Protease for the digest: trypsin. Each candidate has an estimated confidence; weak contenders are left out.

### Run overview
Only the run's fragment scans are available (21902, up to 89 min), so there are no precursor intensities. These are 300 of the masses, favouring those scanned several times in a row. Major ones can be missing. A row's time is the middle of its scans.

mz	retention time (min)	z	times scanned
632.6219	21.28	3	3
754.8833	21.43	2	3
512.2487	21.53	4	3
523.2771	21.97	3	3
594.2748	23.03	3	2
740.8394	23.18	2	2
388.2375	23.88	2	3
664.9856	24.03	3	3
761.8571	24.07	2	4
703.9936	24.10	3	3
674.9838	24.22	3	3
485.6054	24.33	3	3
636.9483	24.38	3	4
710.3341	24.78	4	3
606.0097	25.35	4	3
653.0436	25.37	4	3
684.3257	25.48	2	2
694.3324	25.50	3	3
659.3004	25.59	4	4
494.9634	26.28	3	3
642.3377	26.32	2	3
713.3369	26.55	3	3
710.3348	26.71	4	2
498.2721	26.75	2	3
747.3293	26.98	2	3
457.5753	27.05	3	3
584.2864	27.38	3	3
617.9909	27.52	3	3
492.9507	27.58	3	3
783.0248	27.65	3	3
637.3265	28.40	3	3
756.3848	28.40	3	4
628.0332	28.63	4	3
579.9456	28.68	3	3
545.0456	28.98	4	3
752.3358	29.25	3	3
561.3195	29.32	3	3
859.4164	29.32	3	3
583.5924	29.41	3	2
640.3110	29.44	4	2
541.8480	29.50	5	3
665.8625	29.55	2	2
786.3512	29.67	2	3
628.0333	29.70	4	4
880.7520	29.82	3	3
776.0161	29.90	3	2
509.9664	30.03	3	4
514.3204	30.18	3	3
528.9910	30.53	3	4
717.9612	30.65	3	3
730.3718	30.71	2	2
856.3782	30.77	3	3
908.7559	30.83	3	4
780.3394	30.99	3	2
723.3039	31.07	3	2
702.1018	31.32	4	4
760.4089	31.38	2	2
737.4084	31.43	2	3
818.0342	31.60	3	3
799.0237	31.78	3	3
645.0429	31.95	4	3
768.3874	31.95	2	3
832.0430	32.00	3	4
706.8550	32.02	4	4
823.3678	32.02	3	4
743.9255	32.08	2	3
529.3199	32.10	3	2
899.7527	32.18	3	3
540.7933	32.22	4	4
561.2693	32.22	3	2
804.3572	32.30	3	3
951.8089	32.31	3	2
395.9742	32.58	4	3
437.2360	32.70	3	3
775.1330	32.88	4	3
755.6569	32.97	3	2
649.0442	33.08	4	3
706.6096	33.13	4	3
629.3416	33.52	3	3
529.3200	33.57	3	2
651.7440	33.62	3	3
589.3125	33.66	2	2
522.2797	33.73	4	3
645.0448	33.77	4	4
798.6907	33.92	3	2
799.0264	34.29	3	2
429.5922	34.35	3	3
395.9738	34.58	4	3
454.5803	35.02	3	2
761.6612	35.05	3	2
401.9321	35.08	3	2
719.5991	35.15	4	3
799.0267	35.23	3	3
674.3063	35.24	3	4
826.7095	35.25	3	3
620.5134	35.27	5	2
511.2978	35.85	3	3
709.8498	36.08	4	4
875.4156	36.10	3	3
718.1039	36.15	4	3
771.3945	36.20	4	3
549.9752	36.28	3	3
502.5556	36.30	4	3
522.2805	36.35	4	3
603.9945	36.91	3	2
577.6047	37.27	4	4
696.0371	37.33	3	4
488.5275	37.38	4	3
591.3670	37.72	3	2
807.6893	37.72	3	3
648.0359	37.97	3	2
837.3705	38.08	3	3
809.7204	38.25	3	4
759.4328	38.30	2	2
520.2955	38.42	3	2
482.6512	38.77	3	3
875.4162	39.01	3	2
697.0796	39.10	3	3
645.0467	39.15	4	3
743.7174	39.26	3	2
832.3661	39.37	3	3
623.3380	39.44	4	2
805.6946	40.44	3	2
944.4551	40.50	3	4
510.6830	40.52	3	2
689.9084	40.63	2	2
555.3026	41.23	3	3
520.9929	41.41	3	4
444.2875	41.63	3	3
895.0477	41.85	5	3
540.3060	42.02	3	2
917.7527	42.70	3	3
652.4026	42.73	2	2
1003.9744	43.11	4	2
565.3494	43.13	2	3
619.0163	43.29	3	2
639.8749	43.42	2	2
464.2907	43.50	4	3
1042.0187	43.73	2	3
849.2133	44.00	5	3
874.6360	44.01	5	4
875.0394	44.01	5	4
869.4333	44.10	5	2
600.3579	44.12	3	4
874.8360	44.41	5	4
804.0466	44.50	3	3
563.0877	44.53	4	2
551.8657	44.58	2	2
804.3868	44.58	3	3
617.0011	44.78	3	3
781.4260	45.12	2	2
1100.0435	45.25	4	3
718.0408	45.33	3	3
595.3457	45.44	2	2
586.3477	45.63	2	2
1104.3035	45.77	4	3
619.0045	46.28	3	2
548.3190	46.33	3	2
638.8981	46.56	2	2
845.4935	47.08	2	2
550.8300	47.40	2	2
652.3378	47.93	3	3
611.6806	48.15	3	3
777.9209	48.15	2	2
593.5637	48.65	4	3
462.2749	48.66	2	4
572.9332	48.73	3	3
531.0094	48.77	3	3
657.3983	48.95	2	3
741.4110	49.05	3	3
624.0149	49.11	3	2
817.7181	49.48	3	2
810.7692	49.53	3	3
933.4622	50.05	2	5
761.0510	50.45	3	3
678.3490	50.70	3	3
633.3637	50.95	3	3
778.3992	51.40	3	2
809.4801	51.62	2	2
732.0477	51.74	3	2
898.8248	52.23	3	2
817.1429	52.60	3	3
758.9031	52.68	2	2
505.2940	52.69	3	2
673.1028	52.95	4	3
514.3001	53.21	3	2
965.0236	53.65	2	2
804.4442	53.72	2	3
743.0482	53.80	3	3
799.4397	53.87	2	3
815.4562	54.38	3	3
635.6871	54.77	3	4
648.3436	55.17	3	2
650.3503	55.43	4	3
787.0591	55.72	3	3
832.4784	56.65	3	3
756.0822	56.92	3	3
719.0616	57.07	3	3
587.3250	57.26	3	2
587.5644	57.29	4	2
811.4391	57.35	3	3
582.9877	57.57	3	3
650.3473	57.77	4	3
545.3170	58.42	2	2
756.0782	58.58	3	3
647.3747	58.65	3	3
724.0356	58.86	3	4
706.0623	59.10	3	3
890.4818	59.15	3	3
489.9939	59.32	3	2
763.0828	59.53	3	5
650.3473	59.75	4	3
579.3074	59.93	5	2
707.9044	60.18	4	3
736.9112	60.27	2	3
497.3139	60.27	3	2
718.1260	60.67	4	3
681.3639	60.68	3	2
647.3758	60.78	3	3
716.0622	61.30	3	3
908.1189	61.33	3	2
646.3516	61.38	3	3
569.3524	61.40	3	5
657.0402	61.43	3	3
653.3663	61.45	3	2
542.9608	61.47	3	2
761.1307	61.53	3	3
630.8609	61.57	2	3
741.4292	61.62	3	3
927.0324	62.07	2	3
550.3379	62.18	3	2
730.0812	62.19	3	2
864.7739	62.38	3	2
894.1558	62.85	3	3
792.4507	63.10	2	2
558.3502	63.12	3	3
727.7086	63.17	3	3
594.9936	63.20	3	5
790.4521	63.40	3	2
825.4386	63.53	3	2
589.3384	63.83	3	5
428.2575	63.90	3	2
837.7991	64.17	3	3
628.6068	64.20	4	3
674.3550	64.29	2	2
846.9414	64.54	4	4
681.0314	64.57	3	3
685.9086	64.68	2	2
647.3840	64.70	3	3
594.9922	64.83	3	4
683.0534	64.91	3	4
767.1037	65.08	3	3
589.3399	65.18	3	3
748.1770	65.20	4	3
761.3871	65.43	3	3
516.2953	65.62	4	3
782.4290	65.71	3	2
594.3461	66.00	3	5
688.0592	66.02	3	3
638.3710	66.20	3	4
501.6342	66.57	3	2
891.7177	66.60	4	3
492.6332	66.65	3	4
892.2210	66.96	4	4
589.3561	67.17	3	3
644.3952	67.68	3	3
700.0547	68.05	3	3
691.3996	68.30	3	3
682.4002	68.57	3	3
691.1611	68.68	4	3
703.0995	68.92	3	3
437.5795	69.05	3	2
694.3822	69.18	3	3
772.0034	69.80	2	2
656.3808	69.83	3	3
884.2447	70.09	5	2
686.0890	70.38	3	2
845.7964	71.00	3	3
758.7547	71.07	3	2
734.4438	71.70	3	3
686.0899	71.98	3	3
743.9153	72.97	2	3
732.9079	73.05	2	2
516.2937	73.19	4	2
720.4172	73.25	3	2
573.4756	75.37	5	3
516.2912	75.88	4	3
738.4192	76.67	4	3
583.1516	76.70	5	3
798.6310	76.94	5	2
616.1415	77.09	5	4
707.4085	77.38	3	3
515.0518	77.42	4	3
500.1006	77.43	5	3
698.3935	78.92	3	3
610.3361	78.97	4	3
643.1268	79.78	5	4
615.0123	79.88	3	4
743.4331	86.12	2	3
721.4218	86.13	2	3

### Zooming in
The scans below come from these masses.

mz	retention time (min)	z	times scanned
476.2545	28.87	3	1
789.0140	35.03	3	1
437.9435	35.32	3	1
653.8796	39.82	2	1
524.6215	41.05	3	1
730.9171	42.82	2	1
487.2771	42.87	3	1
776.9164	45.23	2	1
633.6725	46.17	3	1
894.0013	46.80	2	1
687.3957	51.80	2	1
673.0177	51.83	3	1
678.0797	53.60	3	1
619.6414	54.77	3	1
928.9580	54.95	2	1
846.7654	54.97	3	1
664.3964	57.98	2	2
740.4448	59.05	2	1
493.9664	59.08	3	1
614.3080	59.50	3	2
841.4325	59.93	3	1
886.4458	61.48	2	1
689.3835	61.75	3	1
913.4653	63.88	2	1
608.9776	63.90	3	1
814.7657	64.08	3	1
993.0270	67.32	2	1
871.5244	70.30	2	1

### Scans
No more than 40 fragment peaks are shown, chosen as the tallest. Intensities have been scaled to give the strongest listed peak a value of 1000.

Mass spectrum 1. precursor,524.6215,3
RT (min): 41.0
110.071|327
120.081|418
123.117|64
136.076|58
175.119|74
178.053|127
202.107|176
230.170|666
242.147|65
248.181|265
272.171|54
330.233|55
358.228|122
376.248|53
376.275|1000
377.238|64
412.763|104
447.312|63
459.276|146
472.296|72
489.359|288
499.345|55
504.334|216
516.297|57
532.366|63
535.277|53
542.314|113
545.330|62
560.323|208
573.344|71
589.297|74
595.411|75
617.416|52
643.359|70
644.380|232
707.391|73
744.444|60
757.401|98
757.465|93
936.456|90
Top hit: (+229.16)-QTTFNDM(+15.99)IK(+229.16)
Reliability: confident
Assigned peaks: 120.08 = immonium F | 230.17 = cleaved tag | 330.23 = a1 | 358.23 = b1 | 376.28 = y1 | 459.28 = b2 | 489.36 = y2 | 542.31 = b3-H2O | 560.32 = b3 | 707.39 = b4 | 936.46 = b6

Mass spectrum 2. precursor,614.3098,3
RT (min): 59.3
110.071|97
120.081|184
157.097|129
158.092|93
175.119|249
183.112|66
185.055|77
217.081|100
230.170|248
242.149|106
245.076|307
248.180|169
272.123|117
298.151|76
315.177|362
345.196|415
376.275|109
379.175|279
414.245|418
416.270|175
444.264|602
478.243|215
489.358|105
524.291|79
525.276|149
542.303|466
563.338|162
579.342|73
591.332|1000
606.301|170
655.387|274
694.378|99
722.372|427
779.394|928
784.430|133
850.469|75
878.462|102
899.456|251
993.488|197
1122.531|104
Top hit: (+229.16)-DVFMGVDELQVGM(+15.99)R
Reliability: confident
Assigned peaks: 120.08 = immonium F | 157.10 = internal-GV | 158.09 = y1-NH3 | 175.12 = y1 | 217.08 = internal-DE-CO | 230.17 = cleaved tag | 242.15 = internal-LQ | 245.08 = internal-DE | 272.12 = internal-GVD | 315.18 = y3-CH4SO | 345.20 = b1 | 379.18 = y3 | 414.25 = y4-CH4SO | 416.27 = a2 | 444.26 = b2 | 478.24 = y4 | 542.30 = y5-CH4SO | 563.34 = a3 | 591.33 = b3 | 606.30 = y5 | 655.39 = y6-CH4SO | 694.38 = a4 | 722.37 = b4 | 779.39 = b5 | 784.43 = y7-CH4SO | 850.47 = a6 | 878.46 = b6 | 899.46 = y8-CH4SO | 993.49 = b7 | 1122.53 = b8

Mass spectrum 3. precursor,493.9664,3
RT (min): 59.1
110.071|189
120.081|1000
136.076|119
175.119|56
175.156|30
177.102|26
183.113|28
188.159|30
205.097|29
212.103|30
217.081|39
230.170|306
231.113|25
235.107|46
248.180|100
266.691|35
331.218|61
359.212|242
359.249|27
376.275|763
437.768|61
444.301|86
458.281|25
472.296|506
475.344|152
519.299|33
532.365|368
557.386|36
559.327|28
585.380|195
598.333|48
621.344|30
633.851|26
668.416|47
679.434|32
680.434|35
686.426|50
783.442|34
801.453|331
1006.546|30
Top hit: (+229.16)-ELITDFGVK(+229.16)
Reliability: confident
Assigned peaks: 120.08 = immonium F | 177.10 = internal-FG-CO | 205.10 = internal-FG | 217.08 = internal-TD | 230.17 = cleaved tag | 331.22 = a1 | 359.21 = b1 | 359.25 = y1-NH3 | 376.28 = y1 | 444.30 = a2 | 472.30 = b2 | 475.34 = y2 | 532.37 = y3 | 557.39 = a3 | 585.38 = b3 | 668.42 = b4-H2O | 679.43 = y4 | 686.43 = b4 | 783.44 = b5-H2O | 801.45 = b5

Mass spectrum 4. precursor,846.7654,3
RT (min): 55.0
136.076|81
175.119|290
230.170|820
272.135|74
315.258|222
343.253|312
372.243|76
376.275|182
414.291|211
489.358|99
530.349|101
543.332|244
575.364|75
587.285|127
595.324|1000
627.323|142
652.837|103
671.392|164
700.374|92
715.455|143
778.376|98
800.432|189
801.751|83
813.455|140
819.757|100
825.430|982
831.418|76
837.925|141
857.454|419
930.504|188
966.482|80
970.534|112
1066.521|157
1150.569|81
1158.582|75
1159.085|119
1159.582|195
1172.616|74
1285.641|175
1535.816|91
Top hit: (+229.16)-IAEQEGIAEDGYRLIM(+15.99)NTNR
Reliability: confident
Assigned peaks: 136.08 = immonium Y | 175.12 = y1 | 230.17 = cleaved tag | 272.14 = y2-NH3 | 315.26 = a1 | 343.25 = b1 | 414.29 = b2 | 543.33 = b3 | 587.29 = y5-CH4SO | 595.32 = y10-CH4SO++ | 627.32 = y10++ | 671.39 = b4 | 700.37 = y6-CH4SO | 800.43 = b5 | 813.46 = y7-CH4SO | 825.43 = precursor-CH4SO+++ | 831.42 = b13++ | 857.45 = b6 | 970.53 = b7 | 1066.52 = b17-NH3++ | 1285.64 = b10

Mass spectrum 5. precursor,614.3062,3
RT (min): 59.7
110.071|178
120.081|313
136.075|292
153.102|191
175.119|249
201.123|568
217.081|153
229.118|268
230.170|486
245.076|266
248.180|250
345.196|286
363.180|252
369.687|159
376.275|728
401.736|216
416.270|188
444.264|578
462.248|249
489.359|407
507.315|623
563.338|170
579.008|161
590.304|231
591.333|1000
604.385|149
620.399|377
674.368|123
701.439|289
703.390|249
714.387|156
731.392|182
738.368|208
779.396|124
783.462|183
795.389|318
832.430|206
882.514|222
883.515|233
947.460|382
The same precursor as scan 2 and at about the same time. A modification may sit on another residue here, which would move the fragments between the two sites. The peaks in common include that scan's b1, b2, b3 and y1.
Top hit: (+229.16)-DVFM(+15.99)GVDELQVGMR
Reliability: fairly confident
Assigned peaks: 120.08 = immonium F | 175.12 = y1 | 217.08 = internal-DE-CO | 230.17 = cleaved tag | 245.08 = internal-DE | 345.20 = b1 | 363.18 = y3 | 416.27 = a2 | 444.26 = b2 | 462.25 = y4 | 563.34 = a3 | 590.30 = y5 | 591.33 = b3 | 674.37 = b4-CH4SO | 703.39 = y6 | 731.39 = b5-CH4SO | 738.37 = b4 | 795.39 = b5 | 832.43 = y7 | 947.46 = y8

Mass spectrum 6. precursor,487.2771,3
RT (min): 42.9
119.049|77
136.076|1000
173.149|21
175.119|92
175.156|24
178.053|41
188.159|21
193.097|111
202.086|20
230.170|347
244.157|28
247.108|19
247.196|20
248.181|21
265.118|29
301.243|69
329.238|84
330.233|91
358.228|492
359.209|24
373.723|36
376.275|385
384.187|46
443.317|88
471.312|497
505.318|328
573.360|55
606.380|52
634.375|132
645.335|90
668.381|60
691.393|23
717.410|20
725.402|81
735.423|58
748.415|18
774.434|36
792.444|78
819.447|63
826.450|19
Top hit: (+229.16)-QLYTGYEK(+229.16)
Reliability: confident
Assigned peaks: 136.08 = immonium Y | 230.17 = cleaved tag | 244.16 = y2-H2O++ | 247.11 = internal-YT-H2O | 265.12 = internal-YT | 330.23 = a1 | 358.23 = b1 | 376.28 = y1 | 443.32 = a2 | 471.31 = b2 | 505.32 = y2 | 606.38 = a3 | 634.38 = b3 | 668.38 = y3 | 717.41 = b4-H2O | 725.40 = y4 | 735.42 = b4 | 774.43 = b5-H2O | 792.44 = b5 | 826.45 = y5

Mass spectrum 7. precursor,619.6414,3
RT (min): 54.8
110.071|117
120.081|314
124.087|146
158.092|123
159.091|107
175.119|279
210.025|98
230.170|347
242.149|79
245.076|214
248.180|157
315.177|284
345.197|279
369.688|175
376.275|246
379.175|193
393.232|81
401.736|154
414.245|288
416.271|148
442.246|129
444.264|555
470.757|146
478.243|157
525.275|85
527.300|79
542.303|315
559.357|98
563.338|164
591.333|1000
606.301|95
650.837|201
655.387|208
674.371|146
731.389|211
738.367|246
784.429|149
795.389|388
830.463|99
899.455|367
Against scan 2, this peptide measures about 15.99 Da heavier. Shared peaks include scan 2's b1, b2, b3, y1, y3, y4 and y5. Moved by the same mass: that scan's b4 to 738.37, b5 to 795.39.
Top hit: (+229.16)-DVFM(+15.99)GVDELQVGM(+15.99)R
Reliability: confident
Assigned peaks: 120.08 = immonium F | 158.09 = y1-NH3 | 175.12 = y1 | 230.17 = cleaved tag | 242.15 = internal-LQ | 245.08 = internal-DE | 315.18 = y3-CH4SO | 345.20 = b1 | 379.18 = y3 | 414.25 = y4-CH4SO | 416.27 = a2 | 444.26 = b2 | 478.24 = y4 | 542.30 = y5-CH4SO | 563.34 = a3 | 591.33 = b3 | 606.30 = y5 | 655.39 = y6-CH4SO | 674.37 = b4-CH4SO | 731.39 = b5-CH4SO | 738.37 = b4 | 784.43 = y7-CH4SO | 795.39 = b5 | 830.46 = b6-CH4SO | 899.46 = y8-CH4SO

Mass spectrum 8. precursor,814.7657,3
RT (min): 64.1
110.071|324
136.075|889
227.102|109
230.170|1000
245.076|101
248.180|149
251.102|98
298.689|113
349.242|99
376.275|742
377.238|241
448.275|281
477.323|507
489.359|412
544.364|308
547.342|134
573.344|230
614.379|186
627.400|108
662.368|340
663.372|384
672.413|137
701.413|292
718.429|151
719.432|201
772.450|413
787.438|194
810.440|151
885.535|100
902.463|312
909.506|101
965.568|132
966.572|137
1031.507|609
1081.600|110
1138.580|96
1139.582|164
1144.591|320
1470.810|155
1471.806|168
Top hit: (+229.16)-TIEVDDELYSYIASHTK(+229.16)
Reliability: confident
Assigned peaks: 110.07 = immonium H | 136.08 = immonium Y | 230.17 = cleaved tag | 245.08 = internal-DE | 251.10 = internal-YS | 298.69 = y3-H2O++ | 376.28 = y1 | 477.32 = y2 | 573.34 = b3 | 614.38 = y3 | 672.41 = b4 | 701.41 = y4 | 772.45 = y5 | 787.44 = b5 | 885.54 = y6 | 902.46 = b6 | 1031.51 = b7 | 1144.59 = b8

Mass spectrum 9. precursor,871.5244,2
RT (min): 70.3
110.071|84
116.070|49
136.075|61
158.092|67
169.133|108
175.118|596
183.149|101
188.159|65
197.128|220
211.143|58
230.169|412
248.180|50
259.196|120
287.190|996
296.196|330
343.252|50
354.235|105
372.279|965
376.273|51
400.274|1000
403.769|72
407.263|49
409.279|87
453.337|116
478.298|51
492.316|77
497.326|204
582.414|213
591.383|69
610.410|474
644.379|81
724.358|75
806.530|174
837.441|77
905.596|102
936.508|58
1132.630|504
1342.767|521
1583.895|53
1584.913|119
Top hit: (+229.16)-GLPIPVVITVYADR
Reliability: confident
Assigned peaks: 136.08 = immonium Y | 158.09 = y1-NH3 | 169.13 = internal-PV-CO | 175.12 = y1 | 183.15 = internal-LP-CO | 197.13 = internal-PV | 211.14 = internal-LP | 230.17 = cleaved tag | 259.20 = a1 | 287.19 = b1 | 296.20 = internal-PVV | 372.28 = a2 | 400.27 = b2 | 407.26 = internal-PIPV | 409.28 = internal-IPVV | 497.33 = b3 | 582.41 = a4 | 610.41 = b4 | 724.36 = y6 | 806.53 = b6 | 837.44 = y7 | 905.60 = b7 | 936.51 = y8 | 1132.63 = y10 | 1342.77 = y12

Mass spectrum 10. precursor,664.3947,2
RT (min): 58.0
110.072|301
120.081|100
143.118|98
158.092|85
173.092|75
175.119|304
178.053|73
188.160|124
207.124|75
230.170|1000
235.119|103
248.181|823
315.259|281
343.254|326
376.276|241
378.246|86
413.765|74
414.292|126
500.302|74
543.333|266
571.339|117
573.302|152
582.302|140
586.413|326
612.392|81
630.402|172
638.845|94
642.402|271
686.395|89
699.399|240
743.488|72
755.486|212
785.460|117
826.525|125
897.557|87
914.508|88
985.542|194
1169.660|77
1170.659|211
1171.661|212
Top hit: (+229.16)-LAEVLAAANAR
Reliability: fairly confident
Assigned peaks: 158.09 = y1-NH3 | 175.12 = y1 | 230.17 = cleaved tag | 315.26 = a1 | 343.25 = b1 | 414.29 = b2 | 543.33 = b3 | 642.40 = b4 | 686.40 = y7 | 755.49 = b5 | 785.46 = y8 | 826.53 = b6 | 897.56 = b7 | 914.51 = y9 | 985.54 = y10

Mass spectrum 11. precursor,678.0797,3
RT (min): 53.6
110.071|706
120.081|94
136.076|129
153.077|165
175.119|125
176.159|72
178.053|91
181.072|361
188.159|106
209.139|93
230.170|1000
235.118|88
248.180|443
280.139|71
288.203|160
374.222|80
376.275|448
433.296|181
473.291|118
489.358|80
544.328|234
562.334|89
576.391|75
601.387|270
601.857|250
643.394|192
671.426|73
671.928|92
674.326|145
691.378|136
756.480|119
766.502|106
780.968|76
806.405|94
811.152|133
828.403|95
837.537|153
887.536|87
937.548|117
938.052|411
Top hit: (+229.16)-GSVAVLIK(+229.16)DEEGK(+229.16)
Reliability: confident
Assigned peaks: 230.17 = cleaved tag | 374.22 = b2 | 376.28 = y1 | 433.30 = y2 | 473.29 = b3 | 544.33 = b4 | 562.33 = y3 | 643.39 = b5 | 671.43 = b9++ | 671.93 = b9++ iso1 | 691.38 = y4 | 756.48 = b6 | 806.41 = y5

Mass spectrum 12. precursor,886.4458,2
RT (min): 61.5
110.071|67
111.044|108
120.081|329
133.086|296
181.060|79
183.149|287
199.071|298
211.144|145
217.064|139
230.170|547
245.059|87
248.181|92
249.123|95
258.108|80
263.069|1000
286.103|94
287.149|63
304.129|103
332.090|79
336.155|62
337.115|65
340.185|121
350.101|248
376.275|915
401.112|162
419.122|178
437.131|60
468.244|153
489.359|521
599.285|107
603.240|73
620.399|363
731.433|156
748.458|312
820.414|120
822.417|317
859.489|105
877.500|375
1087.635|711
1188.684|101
Top hit: M(+15.99)DSSFTPIEQMLK(+229.16)
Reliability: confident
Assigned peaks: 120.08 = immonium F | 183.15 = internal-PI-CO | 199.07 = b2-CH4SO | 211.14 = internal-PI | 230.17 = cleaved tag | 245.06 = b2-H2O | 249.12 = internal-FT | 258.11 = internal-EQ | 263.07 = b2 | 286.10 = b3-CH4SO | 332.09 = b3-H2O | 336.16 = internal-SFT | 340.19 = internal-PIE | 350.10 = b3 | 376.28 = y1 | 419.12 = b4-H2O | 437.13 = b4 | 468.24 = internal-PIEQ | 489.36 = y2 | 599.29 = internal-PIEQM | 620.40 = y3 | 731.43 = y4-NH3 | 748.46 = y4 | 859.49 = y5-H2O | 877.50 = y5 | 1087.64 = y7 | 1188.68 = y8

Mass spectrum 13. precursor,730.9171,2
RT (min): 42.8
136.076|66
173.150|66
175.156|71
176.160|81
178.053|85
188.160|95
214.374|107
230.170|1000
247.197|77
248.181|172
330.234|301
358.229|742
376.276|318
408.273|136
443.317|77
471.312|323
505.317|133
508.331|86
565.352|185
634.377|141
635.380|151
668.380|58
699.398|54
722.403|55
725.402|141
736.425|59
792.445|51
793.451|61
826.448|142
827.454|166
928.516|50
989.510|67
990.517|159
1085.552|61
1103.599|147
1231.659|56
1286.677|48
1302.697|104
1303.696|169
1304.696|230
Top hit: (+229.16)-QLYTGYEK(+229.16) with an M+1 precursor
Reliability: confident
Assigned peaks: 136.08 = immonium Y | 230.17 = cleaved tag | 330.23 = a1 | 358.23 = b1 | 376.28 = y1 | 443.32 = a2 | 471.31 = b2 | 505.32 = y2 | 634.38 = b3 | 635.38 = b3 iso1 | 668.38 = y3 | 725.40 = y4 | 792.45 = b5 | 793.45 = b5 iso1 | 826.45 = y5 | 827.45 = y5 iso1 | 989.51 = y6 | 990.52 = y6 iso1

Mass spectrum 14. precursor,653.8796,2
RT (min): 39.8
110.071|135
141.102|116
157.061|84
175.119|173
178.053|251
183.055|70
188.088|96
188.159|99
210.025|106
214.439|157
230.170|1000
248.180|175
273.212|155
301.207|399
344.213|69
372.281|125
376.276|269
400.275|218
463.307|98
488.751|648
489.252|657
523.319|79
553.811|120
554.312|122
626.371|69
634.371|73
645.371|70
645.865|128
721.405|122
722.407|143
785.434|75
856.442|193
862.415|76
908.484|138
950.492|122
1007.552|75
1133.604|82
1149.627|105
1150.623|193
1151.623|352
Top hit: (+229.16)-AVWSGNSK(+229.16)
Reliability: confident
Assigned peaks: 230.17 = cleaved tag | 273.21 = a1 | 301.21 = b1 | 372.28 = a2 | 376.28 = y1 | 400.28 = b2 | 463.31 = y2 | 634.37 = y4 | 645.37 = precursor-NH3++ | 721.41 = y5

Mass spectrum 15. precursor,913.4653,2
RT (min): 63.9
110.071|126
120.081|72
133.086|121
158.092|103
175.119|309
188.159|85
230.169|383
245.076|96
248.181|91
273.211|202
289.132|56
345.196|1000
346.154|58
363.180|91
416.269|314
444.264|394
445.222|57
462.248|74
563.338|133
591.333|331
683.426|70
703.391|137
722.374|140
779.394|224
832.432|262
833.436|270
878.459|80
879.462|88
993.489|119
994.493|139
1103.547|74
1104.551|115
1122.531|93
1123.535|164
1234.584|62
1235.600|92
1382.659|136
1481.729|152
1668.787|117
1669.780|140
Top hit: (+229.16)-DVFMGVDELQVGMR with an M+1 precursor
Reliability: confident
Assigned peaks: 120.08 = immonium F | 158.09 = y1-NH3 | 175.12 = y1 | 230.17 = cleaved tag | 245.08 = internal-DE | 289.13 = y2-NH3 | 345.20 = b1 | 346.15 = y3-NH3 | 363.18 = y3 | 416.27 = a2 | 444.26 = b2 | 445.22 = y4-NH3 | 462.25 = y4 | 563.34 = a3 | 591.33 = b3 | 703.39 = y6 | 722.37 = b4 | 779.39 = b5 | 832.43 = y7 | 833.44 = y7 iso1 | 878.46 = b6 | 879.46 = b6 iso1 | 993.49 = b7 | 994.49 = b7 iso1 | 1103.55 = y10 | 1104.55 = y10 iso1 | 1122.53 = b8 | 1123.54 = b8 iso1 | 1234.58 = y11

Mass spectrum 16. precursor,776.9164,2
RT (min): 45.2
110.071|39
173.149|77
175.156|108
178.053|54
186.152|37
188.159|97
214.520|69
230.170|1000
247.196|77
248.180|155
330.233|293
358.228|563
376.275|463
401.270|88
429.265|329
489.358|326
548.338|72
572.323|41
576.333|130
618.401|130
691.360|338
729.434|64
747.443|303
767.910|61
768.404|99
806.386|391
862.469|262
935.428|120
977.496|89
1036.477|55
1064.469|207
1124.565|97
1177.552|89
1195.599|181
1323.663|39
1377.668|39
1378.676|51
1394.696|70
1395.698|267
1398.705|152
Top hit: (+229.16)-QAFDDEELK(+229.16)
Reliability: confident
Assigned peaks: 230.17 = cleaved tag | 330.23 = a1 | 358.23 = b1 | 376.28 = y1 | 401.27 = a2 | 429.27 = b2 | 489.36 = y2 | 548.34 = a3 | 576.33 = b3 | 618.40 = y3 | 691.36 = b4 | 729.43 = y4-H2O | 747.44 = y4 | 767.91 = precursor-H2O++ | 768.40 = precursor-NH3++ | 806.39 = b5 | 862.47 = y5 | 935.43 = b6 | 977.50 = y6 | 1036.48 = a7 | 1064.47 = b7 | 1124.57 = y7 | 1177.55 = b8 | 1195.60 = y8

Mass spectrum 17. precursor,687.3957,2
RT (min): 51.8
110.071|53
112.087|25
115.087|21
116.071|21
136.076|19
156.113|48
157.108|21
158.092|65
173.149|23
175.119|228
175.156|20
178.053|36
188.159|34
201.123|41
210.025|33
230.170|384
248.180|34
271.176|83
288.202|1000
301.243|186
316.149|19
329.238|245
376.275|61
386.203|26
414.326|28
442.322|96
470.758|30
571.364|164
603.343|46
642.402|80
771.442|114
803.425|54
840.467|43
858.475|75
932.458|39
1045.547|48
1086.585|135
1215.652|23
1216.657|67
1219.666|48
Top hit: (+229.16)-VIEAESLDLR
Reliability: confident
Assigned peaks: 112.09 = immonium R-NH3 | 157.11 = y1-H2O | 158.09 = y1-NH3 | 175.12 = y1 | 201.12 = internal-SL | 230.17 = cleaved tag | 271.18 = y2-NH3 | 288.20 = y2 | 301.24 = a1 | 316.15 = internal-SLD | 329.24 = b1 | 386.20 = y3-NH3 | 414.33 = a2 | 442.32 = b2 | 571.36 = b3 | 603.34 = y5 | 642.40 = b4 | 771.44 = b5 | 803.43 = y7 | 840.47 = b6-H2O | 858.48 = b6 | 932.46 = y8 | 1045.55 = y9 | 1086.59 = b8

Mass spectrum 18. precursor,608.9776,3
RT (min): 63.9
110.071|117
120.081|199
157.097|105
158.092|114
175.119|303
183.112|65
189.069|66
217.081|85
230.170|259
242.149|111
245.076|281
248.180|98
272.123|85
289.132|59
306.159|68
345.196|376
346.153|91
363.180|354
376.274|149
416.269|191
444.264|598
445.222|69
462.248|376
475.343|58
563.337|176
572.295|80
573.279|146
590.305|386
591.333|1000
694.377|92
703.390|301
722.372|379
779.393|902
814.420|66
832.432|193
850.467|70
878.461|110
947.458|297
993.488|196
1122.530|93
Compared with scan 5, the neutral mass is about 15.99 Da lighter. Shared peaks include that scan's b3, y1, y3, y4, y5, y6, y7 and y8. Shifted by that mass: that scan's b4 to 722.37, b5 to 779.39.
Top hit: (+229.16)-DVFMGVDELQVGMR
Reliability: confident
Assigned peaks: 120.08 = immonium F | 157.10 = internal-GV | 158.09 = y1-NH3 | 175.12 = y1 | 189.07 = internal-MG | 217.08 = internal-DE-CO | 230.17 = cleaved tag | 242.15 = internal-LQ | 245.08 = internal-DE | 272.12 = internal-GVD | 289.13 = y2-NH3 | 306.16 = y2 | 345.20 = b1 | 346.15 = y3-NH3 | 363.18 = y3 | 416.27 = a2 | 444.26 = b2 | 445.22 = y4-NH3 | 462.25 = y4 | 563.34 = a3 | 573.28 = y5-NH3 | 590.31 = y5 | 591.33 = b3 | 694.38 = a4 | 703.39 = y6 | 722.37 = b4 | 779.39 = b5 | 814.42 = y7-H2O | 832.43 = y7 | 850.47 = a6 | 878.46 = b6 | 947.46 = y8 | 993.49 = b7 | 1122.53 = b8

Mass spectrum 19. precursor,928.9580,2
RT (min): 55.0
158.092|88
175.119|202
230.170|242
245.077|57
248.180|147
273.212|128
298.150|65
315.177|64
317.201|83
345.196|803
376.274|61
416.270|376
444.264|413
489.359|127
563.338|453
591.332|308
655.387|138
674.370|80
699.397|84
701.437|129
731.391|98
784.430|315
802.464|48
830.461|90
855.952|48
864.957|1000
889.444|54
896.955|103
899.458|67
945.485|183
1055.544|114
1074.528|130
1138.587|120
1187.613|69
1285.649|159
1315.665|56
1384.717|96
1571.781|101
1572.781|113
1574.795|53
Same neutral mass as scan 7, at another charge and at about the same time. Recurring here: scan 7's b1, b2, b3 and y1.
Top hit: (+229.16)-DVFM(+15.99)GVDELQVGM(+15.99)R
Reliability: fairly confident
Assigned peaks: 158.09 = y1-NH3 | 175.12 = y1 | 230.17 = cleaved tag | 315.18 = y3-CH4SO | 317.20 = a1 | 345.20 = b1 | 416.27 = a2 | 444.26 = b2 | 563.34 = a3 | 591.33 = b3 | 655.39 = y6-CH4SO | 674.37 = b4-CH4SO | 731.39 = b5-CH4SO | 784.43 = y7-CH4SO | 830.46 = b6-CH4SO | 896.96 = precursor-CH4SO++ | 899.46 = y8-CH4SO | 945.49 = b7-CH4SO | 1055.54 = y10-CH4SO | 1074.53 = b8-CH4SO | 1187.61 = b9-CH4SO | 1315.67 = b10-CH4SO

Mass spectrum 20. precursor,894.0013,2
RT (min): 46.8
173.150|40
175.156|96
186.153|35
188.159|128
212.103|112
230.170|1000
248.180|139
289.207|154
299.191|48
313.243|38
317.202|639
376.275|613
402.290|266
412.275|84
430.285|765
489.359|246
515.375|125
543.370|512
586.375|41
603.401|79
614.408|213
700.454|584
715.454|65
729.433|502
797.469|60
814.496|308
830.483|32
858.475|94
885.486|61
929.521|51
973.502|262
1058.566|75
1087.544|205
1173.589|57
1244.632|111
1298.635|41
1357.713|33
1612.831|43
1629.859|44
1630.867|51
Top hit: (+229.16)-SLIADEDNPNLK(+229.16)
Reliability: confident
Assigned peaks: 212.10 = internal-NP | 230.17 = cleaved tag | 289.21 = a1 | 317.20 = b1 | 376.28 = y1 | 402.29 = a2 | 412.28 = b2-H2O | 430.29 = b2 | 489.36 = y2 | 515.38 = a3 | 543.37 = b3 | 586.38 = y3-NH3 | 603.40 = y3 | 614.41 = b4 | 700.45 = y4 | 729.43 = b5 | 797.47 = y5-NH3 | 814.50 = y5 | 830.48 = a6 | 858.48 = b6 | 885.49 = precursor-NH3++ | 929.52 = y6 | 973.50 = b7 | 1058.57 = y7 | 1087.54 = b8 | 1173.59 = y8 | 1244.63 = y9 | 1298.64 = b10 | 1357.71 = y10

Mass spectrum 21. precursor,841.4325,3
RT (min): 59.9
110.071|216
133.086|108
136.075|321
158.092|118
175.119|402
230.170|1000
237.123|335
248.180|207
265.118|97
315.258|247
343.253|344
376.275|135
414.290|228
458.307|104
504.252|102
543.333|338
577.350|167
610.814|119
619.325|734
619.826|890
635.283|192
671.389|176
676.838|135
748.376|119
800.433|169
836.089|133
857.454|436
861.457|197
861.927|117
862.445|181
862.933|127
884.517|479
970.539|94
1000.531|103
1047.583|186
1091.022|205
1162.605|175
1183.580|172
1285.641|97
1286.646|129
Relative to scan 4, this peptide measures about 16.00 Da lighter. Shared peaks include that scan's b2, b3, b4, b5, b6, b7, b10 and y1. Moved by the same mass, divided by the ion's charge: that scan's y10++ to 619.33.
Top hit: (+229.16)-IAEQEGIAEDGYRLIMNTNR
Reliability: confident
Assigned peaks: 136.08 = immonium Y | 158.09 = y1-NH3 | 175.12 = y1 | 230.17 = cleaved tag | 315.26 = a1 | 343.25 = b1 | 414.29 = b2 | 504.25 = y4 | 543.33 = b3 | 610.81 = y10-NH3++ | 619.33 = y10++ | 619.83 = y10++ iso1 | 671.39 = b4 | 676.84 = y11++ | 748.38 = y6 | 800.43 = b5 | 857.45 = b6 | 861.46 = y7 | 861.93 = y15++ | 970.54 = b7 | 1000.53 = y8-NH3 | 1162.61 = y9-H2O | 1285.64 = b10 | 1286.65 = b10 iso1

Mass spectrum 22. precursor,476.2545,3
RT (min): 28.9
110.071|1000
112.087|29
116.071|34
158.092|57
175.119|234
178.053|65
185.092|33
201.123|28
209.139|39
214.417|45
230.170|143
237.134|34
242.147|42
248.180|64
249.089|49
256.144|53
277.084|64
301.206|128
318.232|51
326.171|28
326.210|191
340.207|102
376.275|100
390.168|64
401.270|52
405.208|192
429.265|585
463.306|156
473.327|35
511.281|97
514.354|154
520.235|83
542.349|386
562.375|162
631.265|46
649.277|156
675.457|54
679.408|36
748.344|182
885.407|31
Top hit: (+229.16)-AQIHVEDTER
Reliability: confident
Assigned peaks: 110.07 = immonium H | 112.09 = immonium R-NH3 | 158.09 = y1-NH3 | 175.12 = y1 | 209.14 = internal-HV-CO | 230.17 = cleaved tag | 237.13 = internal-HV | 301.21 = b1 | 340.21 = b4++ | 401.27 = a2 | 405.21 = y3 | 429.27 = b2 | 514.35 = a3 | 520.24 = y4 | 542.35 = b3 | 631.27 = y5-H2O | 649.28 = y5 | 679.41 = b4 | 748.34 = y6 | 885.41 = y7

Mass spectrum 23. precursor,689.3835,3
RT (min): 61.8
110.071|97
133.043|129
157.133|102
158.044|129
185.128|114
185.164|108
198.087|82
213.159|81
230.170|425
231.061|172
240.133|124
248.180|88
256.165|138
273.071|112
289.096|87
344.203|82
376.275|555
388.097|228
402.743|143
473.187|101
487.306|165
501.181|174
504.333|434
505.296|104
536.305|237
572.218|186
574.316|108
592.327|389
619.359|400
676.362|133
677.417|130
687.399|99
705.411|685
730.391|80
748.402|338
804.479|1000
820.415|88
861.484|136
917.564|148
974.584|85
Top hit: (+229.16)-FQSIVIGC(+57.02)ALEDQK(+229.16)
Reliability: confident
Assigned peaks: 133.04 = immonium C(cam) | 157.13 = internal-AL-CO | 185.13 = internal-AL | 185.16 = internal-IV-CO | 213.16 = internal-IV | 230.17 = cleaved tag | 289.10 = internal-GC(+57.02)A | 376.28 = y1 | 487.31 = y2-NH3 | 504.33 = y2 | 505.30 = b2 | 574.32 = b3-H2O | 592.33 = b3 | 619.36 = y3 | 677.42 = a4 | 687.40 = b4-H2O | 705.41 = b4 | 730.39 = y4-H2O | 748.40 = y4 | 804.48 = b5 | 861.48 = y5 | 917.56 = b6 | 974.58 = b7

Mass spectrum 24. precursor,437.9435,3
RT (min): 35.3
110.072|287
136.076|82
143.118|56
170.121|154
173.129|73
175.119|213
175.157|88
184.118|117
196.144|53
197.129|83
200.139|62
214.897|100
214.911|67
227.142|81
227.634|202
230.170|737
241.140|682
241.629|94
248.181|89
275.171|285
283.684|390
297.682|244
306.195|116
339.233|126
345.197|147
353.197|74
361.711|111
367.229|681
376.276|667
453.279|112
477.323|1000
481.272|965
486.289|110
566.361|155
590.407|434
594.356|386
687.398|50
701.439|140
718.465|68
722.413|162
Top hit: (+229.16)-HNLQITK(+229.16)
Reliability: confident
Assigned peaks: 110.07 = immonium H | 184.12 = b1++ | 230.17 = cleaved tag | 241.14 = b2++ | 297.68 = b3++ | 339.23 = a1 | 353.20 = b4-NH3++ | 361.71 = b4++ | 367.23 = b1 | 376.28 = y1 | 453.28 = a2 | 477.32 = y2 | 481.27 = b2 | 566.36 = a3 | 590.41 = y3 | 594.36 = b3 | 701.44 = y4-NH3 | 718.47 = y4 | 722.41 = b4

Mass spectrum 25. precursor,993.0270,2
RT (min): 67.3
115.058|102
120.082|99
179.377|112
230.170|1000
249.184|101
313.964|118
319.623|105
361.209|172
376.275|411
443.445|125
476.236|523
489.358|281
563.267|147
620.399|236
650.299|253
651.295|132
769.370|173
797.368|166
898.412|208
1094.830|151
Against scan 12, this peptide measures about 213.16 Da heavier. The peaks in common include scan 12's y1, y2 and y3. Moved by the same mass: that scan's b2 to 476.24, b3 to 563.27, b4 to 650.30.
Top hit: (+229.16)-MDSSFTPIEQMLK(+229.16)
Reliability: confident
Assigned peaks: 120.08 = immonium F | 230.17 = cleaved tag | 361.21 = b1 | 376.28 = y1 | 476.24 = b2 | 489.36 = y2 | 563.27 = b3 | 620.40 = y3 | 650.30 = b4 | 769.37 = a5 | 797.37 = b5 | 898.41 = b6

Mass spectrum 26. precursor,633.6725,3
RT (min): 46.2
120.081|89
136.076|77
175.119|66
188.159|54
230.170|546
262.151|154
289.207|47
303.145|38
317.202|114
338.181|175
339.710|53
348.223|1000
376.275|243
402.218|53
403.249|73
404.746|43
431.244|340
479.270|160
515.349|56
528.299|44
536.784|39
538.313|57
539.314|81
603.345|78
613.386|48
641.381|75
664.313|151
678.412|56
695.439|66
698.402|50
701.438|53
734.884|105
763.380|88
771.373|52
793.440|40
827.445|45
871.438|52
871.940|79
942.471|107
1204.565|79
Top hit: (+229.16)-SNPLGEDFDYRK(+229.16)
Reliability: confident
Assigned peaks: 120.08 = immonium F | 136.08 = immonium Y | 230.17 = cleaved tag | 289.21 = a1 | 317.20 = b1 | 339.71 = y3-NH3++ | 348.22 = y3++ | 376.28 = y1 | 403.25 = a2 | 431.24 = b2 | 479.27 = y5++ | 515.35 = y2-NH3 | 528.30 = b3 | 536.78 = y6++ | 613.39 = a4 | 641.38 = b4 | 678.41 = y3-NH3 | 695.44 = y3 | 698.40 = b5 | 734.88 = y10++ | 793.44 = y4-NH3 | 827.45 = b6 | 942.47 = b7 | 1204.57 = b9

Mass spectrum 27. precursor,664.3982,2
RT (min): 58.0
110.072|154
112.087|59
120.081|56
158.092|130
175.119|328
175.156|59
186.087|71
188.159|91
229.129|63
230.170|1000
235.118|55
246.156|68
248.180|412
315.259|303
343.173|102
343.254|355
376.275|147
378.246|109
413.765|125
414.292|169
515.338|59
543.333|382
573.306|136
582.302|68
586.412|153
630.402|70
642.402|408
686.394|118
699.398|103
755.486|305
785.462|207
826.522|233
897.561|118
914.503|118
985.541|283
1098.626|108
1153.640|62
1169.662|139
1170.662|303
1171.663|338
Same precursor as scan 10 and at about the same time. Recurring here: that scan's b5, b6, b7, y1, y7, y8, y9 and y10.
Top hit: (+229.16)-LAEVLAAANAR
Reliability: confident
Assigned peaks: 112.09 = immonium R-NH3 | 158.09 = y1-NH3 | 175.12 = y1 | 186.09 = internal-AN | 229.13 = y2-NH3 | 230.17 = cleaved tag | 246.16 = y2 | 315.26 = a1 | 343.17 = y3-NH3 | 343.25 = b1 | 414.29 = b2 | 515.34 = a3 | 543.33 = b3 | 573.31 = y6 | 642.40 = b4 | 686.39 = y7 | 755.49 = b5 | 785.46 = y8 | 826.52 = b6 | 897.56 = b7 | 914.50 = y9 | 985.54 = y10

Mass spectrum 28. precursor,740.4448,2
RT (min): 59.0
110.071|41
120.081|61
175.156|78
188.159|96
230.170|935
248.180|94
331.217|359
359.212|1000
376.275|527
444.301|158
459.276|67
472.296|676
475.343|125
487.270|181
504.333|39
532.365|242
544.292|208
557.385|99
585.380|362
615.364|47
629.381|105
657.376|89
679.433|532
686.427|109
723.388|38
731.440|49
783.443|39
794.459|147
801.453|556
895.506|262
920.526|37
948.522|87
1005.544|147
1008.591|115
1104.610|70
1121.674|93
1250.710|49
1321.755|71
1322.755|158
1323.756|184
The same neutral mass as scan 3, in a different charge state and at about the same time. The peaks in common include scan 3's b2, b3, b4, b5, y1, y2, y3 and y4.
Top hit: (+229.16)-ELITDFGVK(+229.16)
Reliability: confident
Assigned peaks: 120.08 = immonium F | 230.17 = cleaved tag | 331.22 = a1 | 359.21 = b1 | 376.28 = y1 | 444.30 = a2 | 472.30 = b2 | 475.34 = y2 | 532.37 = y3 | 557.39 = a3 | 585.38 = b3 | 679.43 = y4 | 686.43 = b4 | 731.44 = precursor-H2O++ | 783.44 = b5-H2O | 794.46 = y5 | 801.45 = b5 | 895.51 = y6 | 920.53 = a6 | 948.52 = b6 | 1005.54 = b7 | 1008.59 = y7 | 1104.61 = b8 | 1121.67 = y8

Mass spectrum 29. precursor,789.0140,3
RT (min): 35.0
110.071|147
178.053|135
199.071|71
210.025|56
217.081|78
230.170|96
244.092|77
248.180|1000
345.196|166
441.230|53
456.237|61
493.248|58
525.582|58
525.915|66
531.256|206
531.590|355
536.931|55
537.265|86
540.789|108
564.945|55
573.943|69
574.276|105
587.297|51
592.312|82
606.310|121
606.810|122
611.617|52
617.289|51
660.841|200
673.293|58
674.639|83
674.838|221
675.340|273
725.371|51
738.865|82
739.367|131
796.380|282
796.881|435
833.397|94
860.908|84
Top hit: no confident match

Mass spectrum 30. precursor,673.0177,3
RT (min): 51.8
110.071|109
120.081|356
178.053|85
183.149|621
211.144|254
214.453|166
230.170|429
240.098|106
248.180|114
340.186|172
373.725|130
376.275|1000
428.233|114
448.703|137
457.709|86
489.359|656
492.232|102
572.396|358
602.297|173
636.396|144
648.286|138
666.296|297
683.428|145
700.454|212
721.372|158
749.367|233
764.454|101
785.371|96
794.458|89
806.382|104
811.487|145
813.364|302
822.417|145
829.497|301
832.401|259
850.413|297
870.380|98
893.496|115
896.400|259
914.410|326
Top hit: (+229.16)-M(+15.99)DSSFTPIEQM(+15.99)LK(+229.16)
Reliability: confident
Assigned peaks: 120.08 = immonium F | 183.15 = internal-PI-CO | 211.14 = internal-PI | 230.17 = cleaved tag | 340.19 = internal-PIE | 376.28 = y1 | 428.23 = b2-CH4SO | 489.36 = y2 | 492.23 = b2 | 572.40 = y3-CH4SO | 602.30 = b4-CH4SO | 636.40 = y3 | 648.29 = b4-H2O | 666.30 = b4 | 700.45 = y4-CH4SO | 749.37 = b5-CH4SO | 764.45 = y4 | 785.37 = a5 | 813.36 = b5 | 829.50 = y5-CH4SO | 850.41 = b6-CH4SO | 893.50 = y5 | 896.40 = b6-H2O | 914.41 = b6

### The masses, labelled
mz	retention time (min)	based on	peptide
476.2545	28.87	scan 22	(+229.16)-AQIHVEDTER
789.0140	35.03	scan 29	unlabelled
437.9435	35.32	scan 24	(+229.16)-HNLQITK(+229.16)
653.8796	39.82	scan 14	(+229.16)-AVWSGNSK(+229.16)
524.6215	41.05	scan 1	(+229.16)-QTTFNDM(+15.99)IK(+229.16)
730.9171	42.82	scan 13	(+229.16)-QLYTGYEK(+229.16) with an M+1 precursor
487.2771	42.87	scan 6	(+229.16)-QLYTGYEK(+229.16)
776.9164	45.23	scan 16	(+229.16)-QAFDDEELK(+229.16)
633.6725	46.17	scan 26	(+229.16)-SNPLGEDFDYRK(+229.16)
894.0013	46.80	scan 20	(+229.16)-SLIADEDNPNLK(+229.16)
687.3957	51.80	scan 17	(+229.16)-VIEAESLDLR
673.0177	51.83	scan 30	(+229.16)-M(+15.99)DSSFTPIEQM(+15.99)LK(+229.16)
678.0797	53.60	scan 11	(+229.16)-GSVAVLIK(+229.16)DEEGK(+229.16)
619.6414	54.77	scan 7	(+229.16)-DVFM(+15.99)GVDELQVGM(+15.99)R
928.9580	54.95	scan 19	(+229.16)-DVFM(+15.99)GVDELQVGM(+15.99)R
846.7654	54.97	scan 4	(+229.16)-IAEQEGIAEDGYRLIM(+15.99)NTNR
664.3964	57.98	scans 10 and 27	(+229.16)-LAEVLAAANAR
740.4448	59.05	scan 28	(+229.16)-ELITDFGVK(+229.16)
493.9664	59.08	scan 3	(+229.16)-ELITDFGVK(+229.16)
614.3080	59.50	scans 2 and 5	(+229.16)-DVFMGVDELQVGM(+15.99)R
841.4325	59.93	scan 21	(+229.16)-IAEQEGIAEDGYRLIMNTNR
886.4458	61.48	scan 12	M(+15.99)DSSFTPIEQMLK(+229.16)
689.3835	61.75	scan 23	(+229.16)-FQSIVIGC(+57.02)ALEDQK(+229.16)
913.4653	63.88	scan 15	(+229.16)-DVFMGVDELQVGMR with an M+1 precursor
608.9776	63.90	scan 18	(+229.16)-DVFMGVDELQVGMR
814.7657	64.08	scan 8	(+229.16)-TIEVDDELYSYIASHTK(+229.16)
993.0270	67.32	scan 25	(+229.16)-MDSSFTPIEQMLK(+229.16)
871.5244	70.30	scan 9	(+229.16)-GLPIPVVITVYADR